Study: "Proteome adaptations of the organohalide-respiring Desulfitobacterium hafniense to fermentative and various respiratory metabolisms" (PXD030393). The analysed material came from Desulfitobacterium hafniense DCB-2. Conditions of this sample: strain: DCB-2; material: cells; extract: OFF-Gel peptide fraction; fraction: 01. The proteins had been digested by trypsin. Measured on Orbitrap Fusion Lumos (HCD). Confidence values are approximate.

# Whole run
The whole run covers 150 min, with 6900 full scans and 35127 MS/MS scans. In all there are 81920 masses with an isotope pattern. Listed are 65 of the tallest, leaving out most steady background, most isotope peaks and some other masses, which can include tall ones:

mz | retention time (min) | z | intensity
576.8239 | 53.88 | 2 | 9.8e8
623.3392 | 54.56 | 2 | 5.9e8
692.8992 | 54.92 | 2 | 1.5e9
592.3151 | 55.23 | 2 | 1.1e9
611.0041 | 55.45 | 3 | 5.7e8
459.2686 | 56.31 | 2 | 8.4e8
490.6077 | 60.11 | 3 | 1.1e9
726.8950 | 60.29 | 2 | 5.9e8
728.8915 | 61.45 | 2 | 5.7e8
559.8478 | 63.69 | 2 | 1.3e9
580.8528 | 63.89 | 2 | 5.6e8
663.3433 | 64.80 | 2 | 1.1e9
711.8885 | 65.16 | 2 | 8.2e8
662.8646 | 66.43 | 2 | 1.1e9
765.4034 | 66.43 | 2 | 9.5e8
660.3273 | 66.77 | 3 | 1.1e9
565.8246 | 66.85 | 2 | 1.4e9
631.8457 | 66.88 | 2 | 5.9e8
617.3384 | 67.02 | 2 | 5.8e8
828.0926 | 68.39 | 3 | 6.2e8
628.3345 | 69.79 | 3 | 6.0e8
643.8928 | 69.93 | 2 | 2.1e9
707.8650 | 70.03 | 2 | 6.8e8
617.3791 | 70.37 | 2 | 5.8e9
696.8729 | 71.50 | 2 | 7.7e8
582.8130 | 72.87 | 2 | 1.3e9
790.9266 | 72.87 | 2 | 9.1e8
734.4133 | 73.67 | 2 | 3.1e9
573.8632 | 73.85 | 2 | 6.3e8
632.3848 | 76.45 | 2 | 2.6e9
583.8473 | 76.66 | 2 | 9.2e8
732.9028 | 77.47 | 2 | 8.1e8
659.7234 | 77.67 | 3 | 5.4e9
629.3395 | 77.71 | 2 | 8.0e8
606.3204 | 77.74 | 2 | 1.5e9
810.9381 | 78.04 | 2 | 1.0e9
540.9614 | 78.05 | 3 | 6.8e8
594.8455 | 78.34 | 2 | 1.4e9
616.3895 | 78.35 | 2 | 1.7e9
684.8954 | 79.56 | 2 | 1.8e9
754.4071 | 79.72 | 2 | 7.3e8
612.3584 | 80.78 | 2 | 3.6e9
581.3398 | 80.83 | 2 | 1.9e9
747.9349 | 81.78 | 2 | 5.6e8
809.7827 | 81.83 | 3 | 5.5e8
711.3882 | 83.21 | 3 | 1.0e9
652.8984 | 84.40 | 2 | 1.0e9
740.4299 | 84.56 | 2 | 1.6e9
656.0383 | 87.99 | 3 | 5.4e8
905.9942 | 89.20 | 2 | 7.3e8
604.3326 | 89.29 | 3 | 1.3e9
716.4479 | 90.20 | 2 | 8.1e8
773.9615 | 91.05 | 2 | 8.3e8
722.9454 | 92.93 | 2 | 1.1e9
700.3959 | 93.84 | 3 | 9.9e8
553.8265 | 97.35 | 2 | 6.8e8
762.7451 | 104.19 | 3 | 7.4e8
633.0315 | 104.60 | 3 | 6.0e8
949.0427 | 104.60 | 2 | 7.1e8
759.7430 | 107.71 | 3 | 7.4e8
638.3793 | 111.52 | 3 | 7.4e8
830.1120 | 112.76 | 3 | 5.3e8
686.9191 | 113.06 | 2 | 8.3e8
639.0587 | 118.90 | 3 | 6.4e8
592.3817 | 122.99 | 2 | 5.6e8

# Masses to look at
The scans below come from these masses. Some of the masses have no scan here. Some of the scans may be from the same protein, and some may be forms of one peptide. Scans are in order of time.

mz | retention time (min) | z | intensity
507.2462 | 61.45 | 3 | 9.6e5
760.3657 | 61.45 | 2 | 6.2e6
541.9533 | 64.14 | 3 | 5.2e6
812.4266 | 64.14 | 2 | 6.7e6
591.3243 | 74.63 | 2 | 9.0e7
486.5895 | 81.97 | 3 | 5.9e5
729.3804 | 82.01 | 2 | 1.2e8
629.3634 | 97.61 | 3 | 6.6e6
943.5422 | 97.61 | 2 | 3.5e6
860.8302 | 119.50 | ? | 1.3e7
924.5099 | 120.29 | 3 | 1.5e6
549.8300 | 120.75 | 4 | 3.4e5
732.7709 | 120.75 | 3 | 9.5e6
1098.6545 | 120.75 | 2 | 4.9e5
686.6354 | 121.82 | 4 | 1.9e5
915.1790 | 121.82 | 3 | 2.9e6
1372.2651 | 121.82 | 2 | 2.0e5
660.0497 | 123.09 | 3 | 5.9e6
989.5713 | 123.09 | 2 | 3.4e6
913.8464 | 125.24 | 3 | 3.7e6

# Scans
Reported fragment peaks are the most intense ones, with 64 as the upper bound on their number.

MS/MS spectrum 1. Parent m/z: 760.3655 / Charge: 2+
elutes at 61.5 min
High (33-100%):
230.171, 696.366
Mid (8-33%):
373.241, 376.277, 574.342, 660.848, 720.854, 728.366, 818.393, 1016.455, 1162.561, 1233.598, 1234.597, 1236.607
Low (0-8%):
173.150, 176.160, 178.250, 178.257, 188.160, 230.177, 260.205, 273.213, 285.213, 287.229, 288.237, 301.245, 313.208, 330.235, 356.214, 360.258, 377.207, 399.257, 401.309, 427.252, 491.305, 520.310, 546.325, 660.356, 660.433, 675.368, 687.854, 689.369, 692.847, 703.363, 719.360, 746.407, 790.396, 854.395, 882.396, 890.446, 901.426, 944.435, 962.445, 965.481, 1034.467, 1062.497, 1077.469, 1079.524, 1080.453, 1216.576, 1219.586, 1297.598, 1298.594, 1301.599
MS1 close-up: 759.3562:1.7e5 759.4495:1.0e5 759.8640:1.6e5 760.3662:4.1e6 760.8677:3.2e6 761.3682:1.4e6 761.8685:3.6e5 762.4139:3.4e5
Fragment annotation:
m/z 376.277: y1
m/z 491.305: y2
m/z 377.207: b1
m/z 882.396: b5
m/z 574.342: y3-64
m/z 689.369: y4-64
m/z 965.481: y6-64
m/z 1079.524: y7-64
m/z 427.252: b2-64
m/z 703.363: b4-64
m/z 818.393: b5-64
m/z 1080.453: b7-64
m/z 854.395: a5
m/z 728.366: precursor-64^2
m/z 230.171: whole tag
Top candidate: (tmt)-M(ox)NFEDM(ox)DK(tmt) [90%]
Protein: UPF0340 protein Dhaf_4827 (Dhaf_4827, B8FZ70)

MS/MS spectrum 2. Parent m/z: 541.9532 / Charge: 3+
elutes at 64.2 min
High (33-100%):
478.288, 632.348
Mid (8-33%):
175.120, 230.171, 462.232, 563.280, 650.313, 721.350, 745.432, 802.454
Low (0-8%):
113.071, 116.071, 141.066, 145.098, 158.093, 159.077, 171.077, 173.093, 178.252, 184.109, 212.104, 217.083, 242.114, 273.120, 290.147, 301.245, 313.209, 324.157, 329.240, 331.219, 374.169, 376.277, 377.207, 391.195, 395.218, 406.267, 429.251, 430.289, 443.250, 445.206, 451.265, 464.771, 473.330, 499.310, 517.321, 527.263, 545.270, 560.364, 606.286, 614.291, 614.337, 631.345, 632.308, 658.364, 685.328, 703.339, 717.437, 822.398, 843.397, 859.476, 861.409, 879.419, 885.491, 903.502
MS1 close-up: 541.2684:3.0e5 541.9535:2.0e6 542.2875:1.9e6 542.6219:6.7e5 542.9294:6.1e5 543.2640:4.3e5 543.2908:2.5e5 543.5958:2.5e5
Fragment annotation:
m/z 175.120: y1
m/z 290.147: y2
m/z 391.195: y3
m/z 462.232: y4
m/z 563.280: y5
m/z 650.313: y6
m/z 721.350: y7
m/z 822.398: y8
m/z 879.419: y9
m/z 329.240: b1
m/z 430.289: b2
m/z 517.321: b3
m/z 632.348: b4
m/z 745.432: b5
m/z 802.454: b6
m/z 903.502: b7
m/z 158.093: y1-17
m/z 273.120: y2-17
m/z 374.169: y3-17
m/z 445.206: y4-17
m/z 545.270: y5-18
m/z 632.308: y6-18
m/z 703.339: y7-18
m/z 861.409: y9-18
m/z 499.310: b3-18
m/z 614.337: b4-18
m/z 885.491: b7-18
m/z 301.245: a1
m/z 717.437: a5
m/z 141.066: int GT-18
m/z 145.098: int TA-28
m/z 159.077: int GT
m/z 173.093: int TA
m/z 217.083: int TD
m/z 230.171: whole tag
Top candidate: (tmt)-VTSDIGTASTATDR [99%]
Protein: Ig domain protein group 2 domain protein (Dhaf_4728, B8FYX1)

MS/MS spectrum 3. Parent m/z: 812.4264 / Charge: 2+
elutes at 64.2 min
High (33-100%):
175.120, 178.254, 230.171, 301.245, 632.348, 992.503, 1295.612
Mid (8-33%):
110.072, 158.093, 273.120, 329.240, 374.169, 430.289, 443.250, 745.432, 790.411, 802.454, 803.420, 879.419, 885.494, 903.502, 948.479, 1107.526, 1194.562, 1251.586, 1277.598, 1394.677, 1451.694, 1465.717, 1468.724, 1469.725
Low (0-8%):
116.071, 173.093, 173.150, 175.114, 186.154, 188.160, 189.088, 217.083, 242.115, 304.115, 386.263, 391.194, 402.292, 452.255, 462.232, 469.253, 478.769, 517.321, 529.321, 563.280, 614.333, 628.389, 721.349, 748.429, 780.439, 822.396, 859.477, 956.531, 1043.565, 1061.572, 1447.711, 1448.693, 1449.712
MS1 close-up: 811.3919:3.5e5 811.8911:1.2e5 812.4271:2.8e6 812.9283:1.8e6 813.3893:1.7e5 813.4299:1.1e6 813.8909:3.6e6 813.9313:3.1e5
The same neutral mass as scan 2, at another charge and at about the same time. Shared peaks include scan 2's b7, y1, y3, y4, y5, y7, y8 and y9.
Fragment annotation:
m/z 175.120: y1
m/z 391.194: y3
m/z 462.232: y4
m/z 563.280: y5
m/z 721.349: y7
m/z 822.396: y8
m/z 879.419: y9
m/z 992.503: y10
m/z 1107.526: y11
m/z 1194.562: y12
m/z 1295.612: y13
m/z 329.240: b1
m/z 430.289: b2
m/z 517.321: b3
m/z 632.348: b4
m/z 745.432: b5
m/z 802.454: b6
m/z 903.502: b7
m/z 1061.572: b9
m/z 158.093: y1-17
m/z 273.120: y2-17
m/z 374.169: y3-17
m/z 1277.598: y13-18
m/z 614.333: b4-18
m/z 885.494: b7-18
m/z 956.531: b8-18
m/z 1043.565: b9-18
m/z 301.245: a1
m/z 402.292: a2
m/z 803.420: precursor-18^2
m/z 173.093: int TA
m/z 189.088: int TS
m/z 217.083: int TD
m/z 304.115: int TSD
m/z 230.171: whole tag
Top candidate: (tmt)-VTSDIGTASTATDR [99%]
Protein: Ig domain protein group 2 domain protein (Dhaf_4728, B8FYX1)

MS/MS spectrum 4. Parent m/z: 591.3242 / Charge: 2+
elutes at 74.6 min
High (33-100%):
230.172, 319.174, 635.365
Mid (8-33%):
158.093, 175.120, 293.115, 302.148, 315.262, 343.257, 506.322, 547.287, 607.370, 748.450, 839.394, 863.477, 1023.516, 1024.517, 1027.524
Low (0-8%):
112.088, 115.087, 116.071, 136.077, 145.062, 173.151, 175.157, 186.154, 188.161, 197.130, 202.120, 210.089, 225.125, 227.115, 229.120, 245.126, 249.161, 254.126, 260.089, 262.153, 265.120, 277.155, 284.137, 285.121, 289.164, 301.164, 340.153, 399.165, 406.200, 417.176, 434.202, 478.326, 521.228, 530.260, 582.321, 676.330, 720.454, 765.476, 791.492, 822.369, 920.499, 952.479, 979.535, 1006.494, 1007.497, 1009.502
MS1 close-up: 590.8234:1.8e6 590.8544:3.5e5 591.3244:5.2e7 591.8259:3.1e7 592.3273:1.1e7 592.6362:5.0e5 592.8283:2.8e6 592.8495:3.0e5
Fragment annotation:
m/z 175.120: y1
m/z 262.153: y2
m/z 319.174: y3
m/z 434.202: y4
m/z 547.287: y5
m/z 676.330: y6
m/z 839.394: y7
m/z 343.257: b1
m/z 506.322: b2
m/z 635.365: b3
m/z 748.450: b4
m/z 863.477: b5
m/z 920.499: b6
m/z 158.093: y1-17
m/z 245.126: y2-17
m/z 301.164: y3-18
m/z 302.148: y3-17
m/z 417.176: y4-17
m/z 530.260: y5-17
m/z 822.369: y7-17
m/z 315.262: a1
m/z 478.326: a2
m/z 607.370: a3
m/z 720.454: a4
m/z 582.321: precursor-18^2
m/z 145.062: int GS
m/z 229.120: int LD
m/z 260.089: int DGS
m/z 265.120: int YE-28
m/z 293.115: int YE
m/z 406.200: int YEL
m/z 521.228: int YELD
m/z 112.088: imm(R-17)
m/z 136.077: imm(Y)
m/z 230.172: whole tag
Top candidate: (tmt)-IYELDGSR [99%]
Protein: Glycine betaine methyltransferase (mtgB, Q24SP7)

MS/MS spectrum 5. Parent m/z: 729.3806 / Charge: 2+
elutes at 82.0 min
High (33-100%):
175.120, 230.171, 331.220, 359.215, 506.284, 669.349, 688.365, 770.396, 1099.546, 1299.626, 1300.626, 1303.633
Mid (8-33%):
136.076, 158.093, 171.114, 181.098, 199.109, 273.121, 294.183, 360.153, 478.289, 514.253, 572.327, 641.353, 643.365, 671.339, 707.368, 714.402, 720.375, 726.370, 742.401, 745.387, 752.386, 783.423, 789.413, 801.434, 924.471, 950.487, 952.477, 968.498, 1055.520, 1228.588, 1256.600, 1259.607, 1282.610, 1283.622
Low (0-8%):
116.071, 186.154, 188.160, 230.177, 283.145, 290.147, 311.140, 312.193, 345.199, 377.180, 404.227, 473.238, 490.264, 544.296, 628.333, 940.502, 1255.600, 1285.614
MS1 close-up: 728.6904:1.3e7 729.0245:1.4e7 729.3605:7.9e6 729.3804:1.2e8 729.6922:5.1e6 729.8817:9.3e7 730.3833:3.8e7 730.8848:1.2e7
Fragment annotation:
m/z 175.120: y1
m/z 290.147: y2
m/z 377.180: y3
m/z 490.264: y4
m/z 688.365: y6
m/z 789.413: y7
m/z 952.477: y8
m/z 1099.546: y9
m/z 359.215: b1
m/z 506.284: b2
m/z 669.349: b3
m/z 770.396: b4
m/z 968.498: b6
m/z 158.093: y1-17
m/z 273.121: y2-17
m/z 360.153: y3-17
m/z 473.238: y4-17
m/z 671.339: y6-17
m/z 752.386: b4-18
m/z 950.487: b6-18
m/z 331.220: a1
m/z 478.289: a2
m/z 641.353: a3
m/z 742.401: a4
m/z 940.502: a6
m/z 720.375: precursor-18^2
m/z 171.114: int TP-28
m/z 181.098: int TP-18
m/z 199.109: int TP
m/z 283.145: int FY-28
m/z 294.183: int PTL-18
m/z 311.140: int FY
m/z 312.193: int PTL
m/z 514.253: int PTLSD
m/z 136.076: imm(Y)
m/z 230.171: whole tag
Top candidate: (tmt)-EFYTPTLSDR [99%]
Protein: Glycine betaine methyltransferase (mtgB, Q24SP7)
Probably co-isolated: (tmt)-DLNAASVEAAM(ox)SM(ox)VEGTAR [z=3] - y4 404.227, b3 572.327, b4 643.365, b5 714.402, b6 801.434

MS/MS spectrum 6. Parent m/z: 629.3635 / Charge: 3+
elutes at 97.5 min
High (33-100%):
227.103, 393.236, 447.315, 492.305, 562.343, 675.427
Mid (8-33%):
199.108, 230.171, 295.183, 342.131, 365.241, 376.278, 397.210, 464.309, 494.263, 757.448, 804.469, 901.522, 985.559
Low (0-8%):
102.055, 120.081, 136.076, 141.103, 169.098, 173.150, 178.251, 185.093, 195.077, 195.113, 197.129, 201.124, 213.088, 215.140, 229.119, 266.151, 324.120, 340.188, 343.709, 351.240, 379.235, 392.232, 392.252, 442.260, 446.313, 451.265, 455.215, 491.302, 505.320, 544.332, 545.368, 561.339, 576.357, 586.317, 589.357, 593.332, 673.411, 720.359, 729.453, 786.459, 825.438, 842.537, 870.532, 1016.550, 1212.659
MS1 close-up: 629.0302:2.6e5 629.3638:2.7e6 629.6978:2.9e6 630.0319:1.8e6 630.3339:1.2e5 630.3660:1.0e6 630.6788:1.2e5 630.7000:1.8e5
Fragment annotation:
m/z 376.278: y1
m/z 447.315: y2
m/z 562.343: y3
m/z 675.427: y4
m/z 804.469: y5
m/z 901.522: y6
m/z 451.265: y6^2
m/z 1016.550: y7
m/z 393.236: b1
m/z 492.305: b2
m/z 589.357: b3
m/z 757.448: b5
m/z 870.532: b6
m/z 985.559: b7
m/z 544.332: y3-18
m/z 786.459: y5-18
m/z 442.260: y6-18^2
m/z 365.241: a1
m/z 464.309: a2
m/z 729.453: a5
m/z 842.537: a6
m/z 141.103: int PA-28
m/z 169.098: int PA
m/z 185.093: int DP-28
m/z 195.113: int PP
m/z 197.129: int VP
m/z 199.108: int PE-28
m/z 201.124: int LD-28
m/z 213.088: int DP
m/z 227.103: int PE
m/z 229.119: int LD
m/z 266.151: int PPA
m/z 324.120: int DPE-18
m/z 340.188: int PEI
m/z 342.131: int DPE
m/z 379.235: int PPAL
m/z 397.210: int PALD
m/z 455.215: int LDPE
m/z 494.263: int PPALD
m/z 102.055: imm(E)
m/z 136.076: imm(Y)
m/z 230.171: whole tag
Top candidate: (tmt)-YVPPALDPEIDAK(tmt) [99%]
Protein: Glycine betaine methyltransferase (mtgB, Q24SP7)

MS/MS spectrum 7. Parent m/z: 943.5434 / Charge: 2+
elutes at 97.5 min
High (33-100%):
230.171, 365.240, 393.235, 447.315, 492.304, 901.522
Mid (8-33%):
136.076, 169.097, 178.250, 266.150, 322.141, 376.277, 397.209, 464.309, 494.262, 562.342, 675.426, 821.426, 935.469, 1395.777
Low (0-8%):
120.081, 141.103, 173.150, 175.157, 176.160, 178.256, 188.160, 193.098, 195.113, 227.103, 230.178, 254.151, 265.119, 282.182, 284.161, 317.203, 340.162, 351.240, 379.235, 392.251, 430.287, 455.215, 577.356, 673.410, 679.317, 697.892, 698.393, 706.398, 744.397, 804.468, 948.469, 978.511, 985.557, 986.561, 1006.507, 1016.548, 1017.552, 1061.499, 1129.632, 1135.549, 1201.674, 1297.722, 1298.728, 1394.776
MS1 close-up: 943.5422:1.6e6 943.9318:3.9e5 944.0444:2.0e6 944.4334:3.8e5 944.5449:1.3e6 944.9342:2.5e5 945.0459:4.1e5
The same neutral mass as scan 6, at another charge and at about the same time. Shared peaks include that scan's b7, y1, y2, y3, y4, y5, y6 and y7.
Fragment annotation:
m/z 376.277: y1
m/z 447.315: y2
m/z 562.342: y3
m/z 675.426: y4
m/z 804.468: y5
m/z 901.522: y6
m/z 1016.548: y7
m/z 1129.632: y8
m/z 1297.722: y10
m/z 1394.776: y11
m/z 697.892: y11^2
m/z 393.235: b1
m/z 492.304: b2
m/z 985.557: b7
m/z 430.287: y2-17
m/z 365.240: a1
m/z 464.309: a2
m/z 141.103: int PA-28
m/z 169.097: int PA
m/z 195.113: int PP
m/z 227.103: int PE
m/z 266.150: int PPA
m/z 282.182: int PAL
m/z 379.235: int PPAL
m/z 397.209: int PALD
m/z 455.215: int LDPE
m/z 494.262: int PPALD
m/z 136.076: imm(Y)
m/z 230.171: whole tag
m/z 698.393: y11^2 M+1
m/z 1017.552: y7 M+1
m/z 1298.728: y10 M+1
Top candidate: (tmt)-YVPPALDPEIDAK(tmt) [99%]
Protein: Glycine betaine methyltransferase (mtgB, Q24SP7)

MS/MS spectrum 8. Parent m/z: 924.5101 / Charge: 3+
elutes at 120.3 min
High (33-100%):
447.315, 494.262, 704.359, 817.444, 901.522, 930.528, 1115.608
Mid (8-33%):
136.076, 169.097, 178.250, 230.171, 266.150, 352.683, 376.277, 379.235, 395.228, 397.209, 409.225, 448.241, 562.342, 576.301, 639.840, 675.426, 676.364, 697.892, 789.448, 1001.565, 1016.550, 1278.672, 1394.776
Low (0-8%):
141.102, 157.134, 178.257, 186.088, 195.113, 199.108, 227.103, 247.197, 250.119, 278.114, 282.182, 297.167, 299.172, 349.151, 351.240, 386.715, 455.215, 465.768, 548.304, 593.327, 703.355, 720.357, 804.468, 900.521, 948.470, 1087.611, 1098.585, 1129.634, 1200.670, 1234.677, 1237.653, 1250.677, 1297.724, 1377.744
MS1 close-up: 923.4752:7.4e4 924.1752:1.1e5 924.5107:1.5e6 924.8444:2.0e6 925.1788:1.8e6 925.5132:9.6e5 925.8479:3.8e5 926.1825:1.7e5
Relative to scan 7, this peptide measures about 885.44 Da heavier. Recurring here: scan 7's y4, y5, y6, y7, y8, y10, y11 and y11^2. Shifted by that mass: that scan's b1 to 1278.672 (b8 here), b2 to 1377.744 (b9 here).
Fragment annotation:
m/z 376.277: y1
m/z 447.315: y2
m/z 562.342: y3
m/z 675.426: y4
m/z 804.468: y5
m/z 901.522: y6
m/z 1016.550: y7
m/z 1129.634: y8
m/z 1200.670: y9
m/z 1297.724: y10
m/z 1394.776: y11
m/z 697.892: y11^2
m/z 448.241: b1
m/z 576.301: b2
m/z 704.359: b3
m/z 817.444: b4
m/z 930.528: b5
m/z 1001.565: b6
m/z 1115.608: b7
m/z 1278.672: b8
m/z 1377.744: b9
m/z 1098.585: b7-17
m/z 548.304: a2
m/z 676.364: a3
m/z 789.448: a4
m/z 1087.611: a7
m/z 1250.677: a8
m/z 141.102: int PA-28
m/z 169.097: int PA
m/z 186.088: int AN
m/z 195.113: int PP
m/z 199.108: int PE-28
m/z 227.103: int PE
m/z 250.119: int NY-28
m/z 266.150: int PPA
m/z 278.114: int NY
m/z 282.182: int PAL
m/z 299.172: int LAN
m/z 349.151: int ANY
m/z 379.235: int PPAL
m/z 397.209: int PALD
m/z 455.215: int LDPE
m/z 494.262: int PPALD
m/z 136.076: imm(Y)
m/z 230.171: whole tag
Top candidate: (tmt)-W(diox)QQILANYVPPALDPEIDAK(tmt) [90%]
Protein: Glycine betaine methyltransferase (mtgB, Q24SP7)

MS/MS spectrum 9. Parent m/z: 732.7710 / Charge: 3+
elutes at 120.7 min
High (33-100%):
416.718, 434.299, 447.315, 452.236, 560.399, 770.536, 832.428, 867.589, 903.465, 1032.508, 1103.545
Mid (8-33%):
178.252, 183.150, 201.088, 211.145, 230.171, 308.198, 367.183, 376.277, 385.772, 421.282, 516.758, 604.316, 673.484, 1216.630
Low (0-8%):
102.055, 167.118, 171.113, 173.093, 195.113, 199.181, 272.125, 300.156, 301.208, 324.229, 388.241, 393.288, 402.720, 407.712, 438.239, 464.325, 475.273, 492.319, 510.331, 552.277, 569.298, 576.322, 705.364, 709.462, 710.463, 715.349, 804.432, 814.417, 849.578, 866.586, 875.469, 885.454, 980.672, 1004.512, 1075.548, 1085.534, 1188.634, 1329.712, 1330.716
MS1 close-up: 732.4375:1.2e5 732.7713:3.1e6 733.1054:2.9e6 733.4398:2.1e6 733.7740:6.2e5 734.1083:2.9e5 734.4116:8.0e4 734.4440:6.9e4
Fragment annotation:
m/z 376.277: y1
m/z 447.315: y2
m/z 560.399: y3
m/z 673.484: y4
m/z 770.536: y5
m/z 385.772: y5^2
m/z 867.589: y6
m/z 434.299: y6^2
m/z 980.672: y7
m/z 301.208: b1
m/z 388.241: b2
m/z 475.273: b3
m/z 604.316: b4
m/z 832.428: b6
m/z 903.465: b7
m/z 1032.508: b8
m/z 1103.545: b9
m/z 1216.630: b10
m/z 1329.712: b11
m/z 715.349: b5-18
m/z 814.417: b6-18
m/z 885.454: b7-18
m/z 1085.534: b9-18
m/z 576.322: a4
m/z 804.432: a6
m/z 875.469: a7
m/z 1004.512: a8
m/z 1075.548: a9
m/z 1188.634: a10
m/z 167.118: int PP-28
m/z 171.113: int VA
m/z 173.093: int AE-28
m/z 183.150: int LP-28
m/z 195.113: int PP
m/z 201.088: int AE
m/z 211.145: int LP
m/z 272.125: int AEA
m/z 300.156: int EVA
m/z 308.198: int LPP
m/z 324.229: int LLP
m/z 421.282: int LLPP
m/z 492.319: int PPLLA
m/z 102.055: imm(E)
m/z 230.171: whole tag
m/z 1330.716: b11 M+1
Top candidate: (tmt)-ASSEEVAEALLPPLLAK(tmt) [99%]
Protein: UPF0340 protein Dhaf_4827 (Dhaf_4827, B8FZ70)

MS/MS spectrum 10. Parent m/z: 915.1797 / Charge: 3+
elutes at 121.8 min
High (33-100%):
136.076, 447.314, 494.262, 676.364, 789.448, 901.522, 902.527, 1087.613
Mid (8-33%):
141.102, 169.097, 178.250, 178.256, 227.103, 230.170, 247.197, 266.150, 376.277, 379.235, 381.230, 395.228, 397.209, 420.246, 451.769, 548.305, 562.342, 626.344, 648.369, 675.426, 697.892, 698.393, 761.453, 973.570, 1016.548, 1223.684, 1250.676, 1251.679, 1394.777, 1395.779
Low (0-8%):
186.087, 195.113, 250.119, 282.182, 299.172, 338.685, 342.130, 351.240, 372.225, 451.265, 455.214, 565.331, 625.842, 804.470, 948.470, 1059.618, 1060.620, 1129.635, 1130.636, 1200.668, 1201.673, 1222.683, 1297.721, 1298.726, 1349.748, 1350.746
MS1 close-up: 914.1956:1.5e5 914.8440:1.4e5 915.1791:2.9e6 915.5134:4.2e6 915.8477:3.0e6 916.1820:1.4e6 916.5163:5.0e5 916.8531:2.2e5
Against scan 8, the neutral mass is about 27.99 Da lighter. Recurring here: that scan's y5, y6, y7, y8, y9, y10, y11 and y11^2. Moved by the same mass: that scan's b1 to 420.246, b2 to 548.305, b3 to 676.364, b4 to 789.448, b5 to 902.527.
Fragment annotation:
m/z 376.277: y1
m/z 447.314: y2
m/z 562.342: y3
m/z 675.426: y4
m/z 804.470: y5
m/z 901.522: y6
m/z 451.265: y6^2
m/z 1016.548: y7
m/z 1129.635: y8
m/z 1200.668: y9
m/z 1297.721: y10
m/z 1394.777: y11
m/z 697.892: y11^2
m/z 420.246: b1
m/z 548.305: b2
m/z 676.364: b3
m/z 789.448: b4
m/z 902.527: b5
m/z 973.570: b6
m/z 1087.613: b7
m/z 1250.676: b8
m/z 1349.748: b9
m/z 648.369: a3
m/z 761.453: a4
m/z 1059.618: a7
m/z 1222.683: a8
m/z 141.102: int PA-28
m/z 169.097: int PA
m/z 186.087: int AN
m/z 195.113: int PP
m/z 227.103: int PE
m/z 266.150: int PPA
m/z 282.182: int PAL
m/z 299.172: int LAN
m/z 342.130: int DPE
m/z 379.235: int PPAL
m/z 397.209: int PALD
m/z 455.214: int LDPE
m/z 494.262: int PPALD
m/z 136.076: imm(Y)
m/z 230.170: whole tag
m/z 698.393: y11^2 M+1
m/z 1060.620: a7 M+1
m/z 1130.636: y8 M+1
m/z 1201.673: y9 M+1
m/z 1223.684: a8 M+1
m/z 1251.679: b8 M+1
m/z 1298.726: y10 M+1
m/z 1395.779: y11 M+1
Top candidate: (tmt)-W(kyn)QQILANYVPPALDPEIDAK(tmt) [90%]
Protein: Glycine betaine methyltransferase (mtgB, Q24SP7)

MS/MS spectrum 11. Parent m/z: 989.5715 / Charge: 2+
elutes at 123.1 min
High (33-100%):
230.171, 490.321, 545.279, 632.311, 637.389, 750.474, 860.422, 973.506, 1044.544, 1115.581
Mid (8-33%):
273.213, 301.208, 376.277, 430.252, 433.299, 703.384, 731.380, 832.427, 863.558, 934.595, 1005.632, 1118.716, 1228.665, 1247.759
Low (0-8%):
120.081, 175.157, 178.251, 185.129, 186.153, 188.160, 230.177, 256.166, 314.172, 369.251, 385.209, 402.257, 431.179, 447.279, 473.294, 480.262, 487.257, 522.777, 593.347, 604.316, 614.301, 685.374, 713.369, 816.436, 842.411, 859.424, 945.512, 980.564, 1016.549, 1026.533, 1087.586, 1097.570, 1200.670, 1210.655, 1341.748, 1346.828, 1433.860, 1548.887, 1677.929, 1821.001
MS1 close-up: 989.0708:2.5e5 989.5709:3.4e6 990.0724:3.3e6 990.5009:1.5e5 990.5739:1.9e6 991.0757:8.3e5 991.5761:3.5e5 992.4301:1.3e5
Fragment annotation:
m/z 376.277: y1
m/z 433.299: y2
m/z 490.321: y3
m/z 637.389: y4
m/z 750.474: y5
m/z 863.558: y6
m/z 934.595: y7
m/z 1005.632: y8
m/z 1118.716: y9
m/z 1247.759: y10
m/z 1346.828: y11
m/z 1433.860: y12
m/z 1548.887: y13
m/z 1677.929: y14
m/z 301.208: b1
m/z 430.252: b2
m/z 545.279: b3
m/z 632.311: b4
m/z 731.380: b5
m/z 860.422: b6
m/z 973.506: b7
m/z 1044.544: b8
m/z 1115.581: b9
m/z 1228.665: b10
m/z 1341.748: b11
m/z 473.294: y3-17
m/z 614.301: b4-18
m/z 713.369: b5-18
m/z 842.411: b6-18
m/z 1026.533: b8-18
m/z 1097.570: b9-18
m/z 1210.655: b10-18
m/z 273.213: a1
m/z 402.257: a2
m/z 604.316: a4
m/z 703.384: a5
m/z 832.427: a6
m/z 945.512: a7
m/z 1016.549: a8
m/z 1087.586: a9
m/z 1200.670: a10
m/z 980.564: precursor-18^2
m/z 185.129: int IA
m/z 256.166: int IAA
m/z 314.172: int EIA
m/z 369.251: int IAAI
m/z 385.209: int EIAA
m/z 431.179: int EDSV
m/z 120.081: imm(F)
m/z 230.171: whole tag
Top candidate: (tmt)-AEDSVEIAAILFGGK(tmt) [99%]
Protein: Glycine betaine methyltransferase (mtgB, Q24SP7)

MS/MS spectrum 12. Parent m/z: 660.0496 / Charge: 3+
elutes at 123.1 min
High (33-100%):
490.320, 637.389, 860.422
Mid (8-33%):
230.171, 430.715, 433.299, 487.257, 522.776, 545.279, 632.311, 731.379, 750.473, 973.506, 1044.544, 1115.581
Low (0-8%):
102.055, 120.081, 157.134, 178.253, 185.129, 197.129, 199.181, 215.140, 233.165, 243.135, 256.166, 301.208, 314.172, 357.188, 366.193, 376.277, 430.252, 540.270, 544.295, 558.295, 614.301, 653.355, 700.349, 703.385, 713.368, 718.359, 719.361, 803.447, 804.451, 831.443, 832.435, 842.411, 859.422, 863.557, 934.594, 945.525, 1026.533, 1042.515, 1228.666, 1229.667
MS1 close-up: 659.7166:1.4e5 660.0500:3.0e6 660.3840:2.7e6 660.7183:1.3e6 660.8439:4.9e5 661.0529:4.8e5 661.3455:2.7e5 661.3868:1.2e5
The same neutral mass as scan 11, in a different charge state and at about the same time. Recurring here: scan 11's b10, y1, y2, y3, y4, y5, y6 and y7.
Fragment annotation:
m/z 376.277: y1
m/z 433.299: y2
m/z 490.320: y3
m/z 637.389: y4
m/z 750.473: y5
m/z 863.557: y6
m/z 934.594: y7
m/z 301.208: b1
m/z 430.252: b2
m/z 545.279: b3
m/z 632.311: b4
m/z 731.379: b5
m/z 860.422: b6
m/z 973.506: b7
m/z 1044.544: b8
m/z 1115.581: b9
m/z 1228.666: b10
m/z 614.301: b4-18
m/z 713.368: b5-18
m/z 842.411: b6-18
m/z 1026.533: b8-18
m/z 703.385: a5
m/z 157.134: int IA-28
m/z 185.129: int IA
m/z 215.140: int EI-28
m/z 243.135: int EI
m/z 256.166: int IAA
m/z 314.172: int EIA
m/z 102.055: imm(E)
m/z 120.081: imm(F)
m/z 230.171: whole tag
m/z 1229.667: b10 M+1
Top candidate: (tmt)-AEDSVEIAAILFGGK(tmt) [99%]
Protein: Glycine betaine methyltransferase (mtgB, Q24SP7)

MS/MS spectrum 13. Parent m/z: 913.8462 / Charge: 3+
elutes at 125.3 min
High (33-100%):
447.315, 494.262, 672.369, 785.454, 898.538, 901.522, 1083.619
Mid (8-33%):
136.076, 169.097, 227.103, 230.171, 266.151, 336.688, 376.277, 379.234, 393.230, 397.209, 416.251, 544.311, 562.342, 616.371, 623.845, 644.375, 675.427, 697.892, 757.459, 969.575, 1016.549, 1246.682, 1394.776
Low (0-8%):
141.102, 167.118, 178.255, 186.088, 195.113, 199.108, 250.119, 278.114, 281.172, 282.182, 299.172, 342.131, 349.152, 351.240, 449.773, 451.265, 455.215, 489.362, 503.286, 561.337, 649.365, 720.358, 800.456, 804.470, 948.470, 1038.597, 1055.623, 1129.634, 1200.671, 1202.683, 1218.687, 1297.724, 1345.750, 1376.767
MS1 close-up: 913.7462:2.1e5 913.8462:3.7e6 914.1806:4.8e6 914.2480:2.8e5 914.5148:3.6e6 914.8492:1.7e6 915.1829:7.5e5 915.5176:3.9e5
Against scan 10, the neutral mass is about 4.00 Da lighter. Shared peaks include scan 10's y6, y6^2, y7, y8, y9, y10, y11 and y11^2. Shifted by that mass: scan 10's b1 to 416.251, b2 to 544.311, b3 to 672.369, b4 to 785.454, b5 to 898.538.
Fragment annotation:
m/z 376.277: y1
m/z 447.315: y2
m/z 562.342: y3
m/z 675.427: y4
m/z 804.470: y5
m/z 901.522: y6
m/z 451.265: y6^2
m/z 1016.549: y7
m/z 1129.634: y8
m/z 1200.671: y9
m/z 1297.724: y10
m/z 649.365: y10^2
m/z 1394.776: y11
m/z 697.892: y11^2
m/z 416.251: b1
m/z 544.311: b2
m/z 672.369: b3
m/z 785.454: b4
m/z 898.538: b5
m/z 969.575: b6
m/z 1083.619: b7
m/z 1246.682: b8
m/z 1345.750: b9
m/z 1376.767: y11-18
m/z 644.375: a3
m/z 757.459: a4
m/z 1055.623: a7
m/z 1218.687: a8
m/z 141.102: int PA-28
m/z 167.118: int PP-28
m/z 169.097: int PA
m/z 186.088: int AN
m/z 195.113: int PP
m/z 199.108: int PE-28
m/z 227.103: int PE
m/z 250.119: int NY-28
m/z 266.151: int PPA
m/z 278.114: int NY
m/z 282.182: int PAL
m/z 299.172: int LAN
m/z 342.131: int DPE
m/z 349.152: int ANY
m/z 379.234: int PPAL
m/z 397.209: int PALD
m/z 455.215: int LDPE
m/z 494.262: int PPALD
m/z 136.076: imm(Y)
m/z 230.171: whole tag
Top candidate: (tmt)-WQQILANYVPPALDPEIDAK(tmt) [99%]
Protein: Glycine betaine methyltransferase (mtgB, Q24SP7)

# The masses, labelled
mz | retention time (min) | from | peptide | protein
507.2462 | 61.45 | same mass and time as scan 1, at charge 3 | (tmt)-M(ox)NFEDM(ox)DK(tmt) | UPF0340 protein Dhaf_4827 (B8FZ70)
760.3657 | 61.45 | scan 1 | (tmt)-M(ox)NFEDM(ox)DK(tmt) | UPF0340 protein Dhaf_4827 (B8FZ70)
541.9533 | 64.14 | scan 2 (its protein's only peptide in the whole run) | (tmt)-VTSDIGTASTATDR | Ig domain protein group 2 domain protein (B8FYX1) (rests on one peptide)
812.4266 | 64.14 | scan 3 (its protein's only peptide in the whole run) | (tmt)-VTSDIGTASTATDR | Ig domain protein group 2 domain protein (B8FYX1) (rests on one peptide)
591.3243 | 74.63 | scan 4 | (tmt)-IYELDGSR | mtgB
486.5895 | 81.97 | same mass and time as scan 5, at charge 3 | (tmt)-EFYTPTLSDR | mtgB
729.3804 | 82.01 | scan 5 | (tmt)-EFYTPTLSDR | mtgB
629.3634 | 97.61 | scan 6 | (tmt)-YVPPALDPEIDAK(tmt) | mtgB
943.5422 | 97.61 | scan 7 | (tmt)-YVPPALDPEIDAK(tmt) | mtgB
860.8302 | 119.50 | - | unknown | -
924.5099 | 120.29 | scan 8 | (tmt)-W(diox)QQILANYVPPALDPEIDAK(tmt) | mtgB
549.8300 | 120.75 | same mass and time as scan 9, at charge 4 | (tmt)-ASSEEVAEALLPPLLAK(tmt) | UPF0340 protein Dhaf_4827 (B8FZ70)
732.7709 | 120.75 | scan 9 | (tmt)-ASSEEVAEALLPPLLAK(tmt) | UPF0340 protein Dhaf_4827 (B8FZ70)
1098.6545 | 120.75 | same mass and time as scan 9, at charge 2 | (tmt)-ASSEEVAEALLPPLLAK(tmt) | UPF0340 protein Dhaf_4827 (B8FZ70)
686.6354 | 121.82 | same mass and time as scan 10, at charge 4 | (tmt)-W(kyn)QQILANYVPPALDPEIDAK(tmt) | mtgB
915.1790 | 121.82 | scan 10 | (tmt)-W(kyn)QQILANYVPPALDPEIDAK(tmt) | mtgB
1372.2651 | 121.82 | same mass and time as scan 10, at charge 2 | (tmt)-W(kyn)QQILANYVPPALDPEIDAK(tmt) | mtgB
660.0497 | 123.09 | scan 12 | (tmt)-AEDSVEIAAILFGGK(tmt) | mtgB
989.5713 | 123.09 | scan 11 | (tmt)-AEDSVEIAAILFGGK(tmt) | mtgB
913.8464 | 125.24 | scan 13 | (tmt)-WQQILANYVPPALDPEIDAK(tmt) | mtgB

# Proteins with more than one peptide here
- Scans 1 and 9: 2 peptides of UPF0340 protein Dhaf_4827 (Dhaf_4827, B8FZ70). These scans cover residues 1-8 and 46-62 of its 182 residues.
- Scans 4, 5, 6, 7, 8, 10, 11, 12 and 13: 5 peptides of Glycine betaine methyltransferase (mtgB, Q24SP7). These scans cover residues 102-109, 174-188, 415-424 and 445-464 of its 479 residues.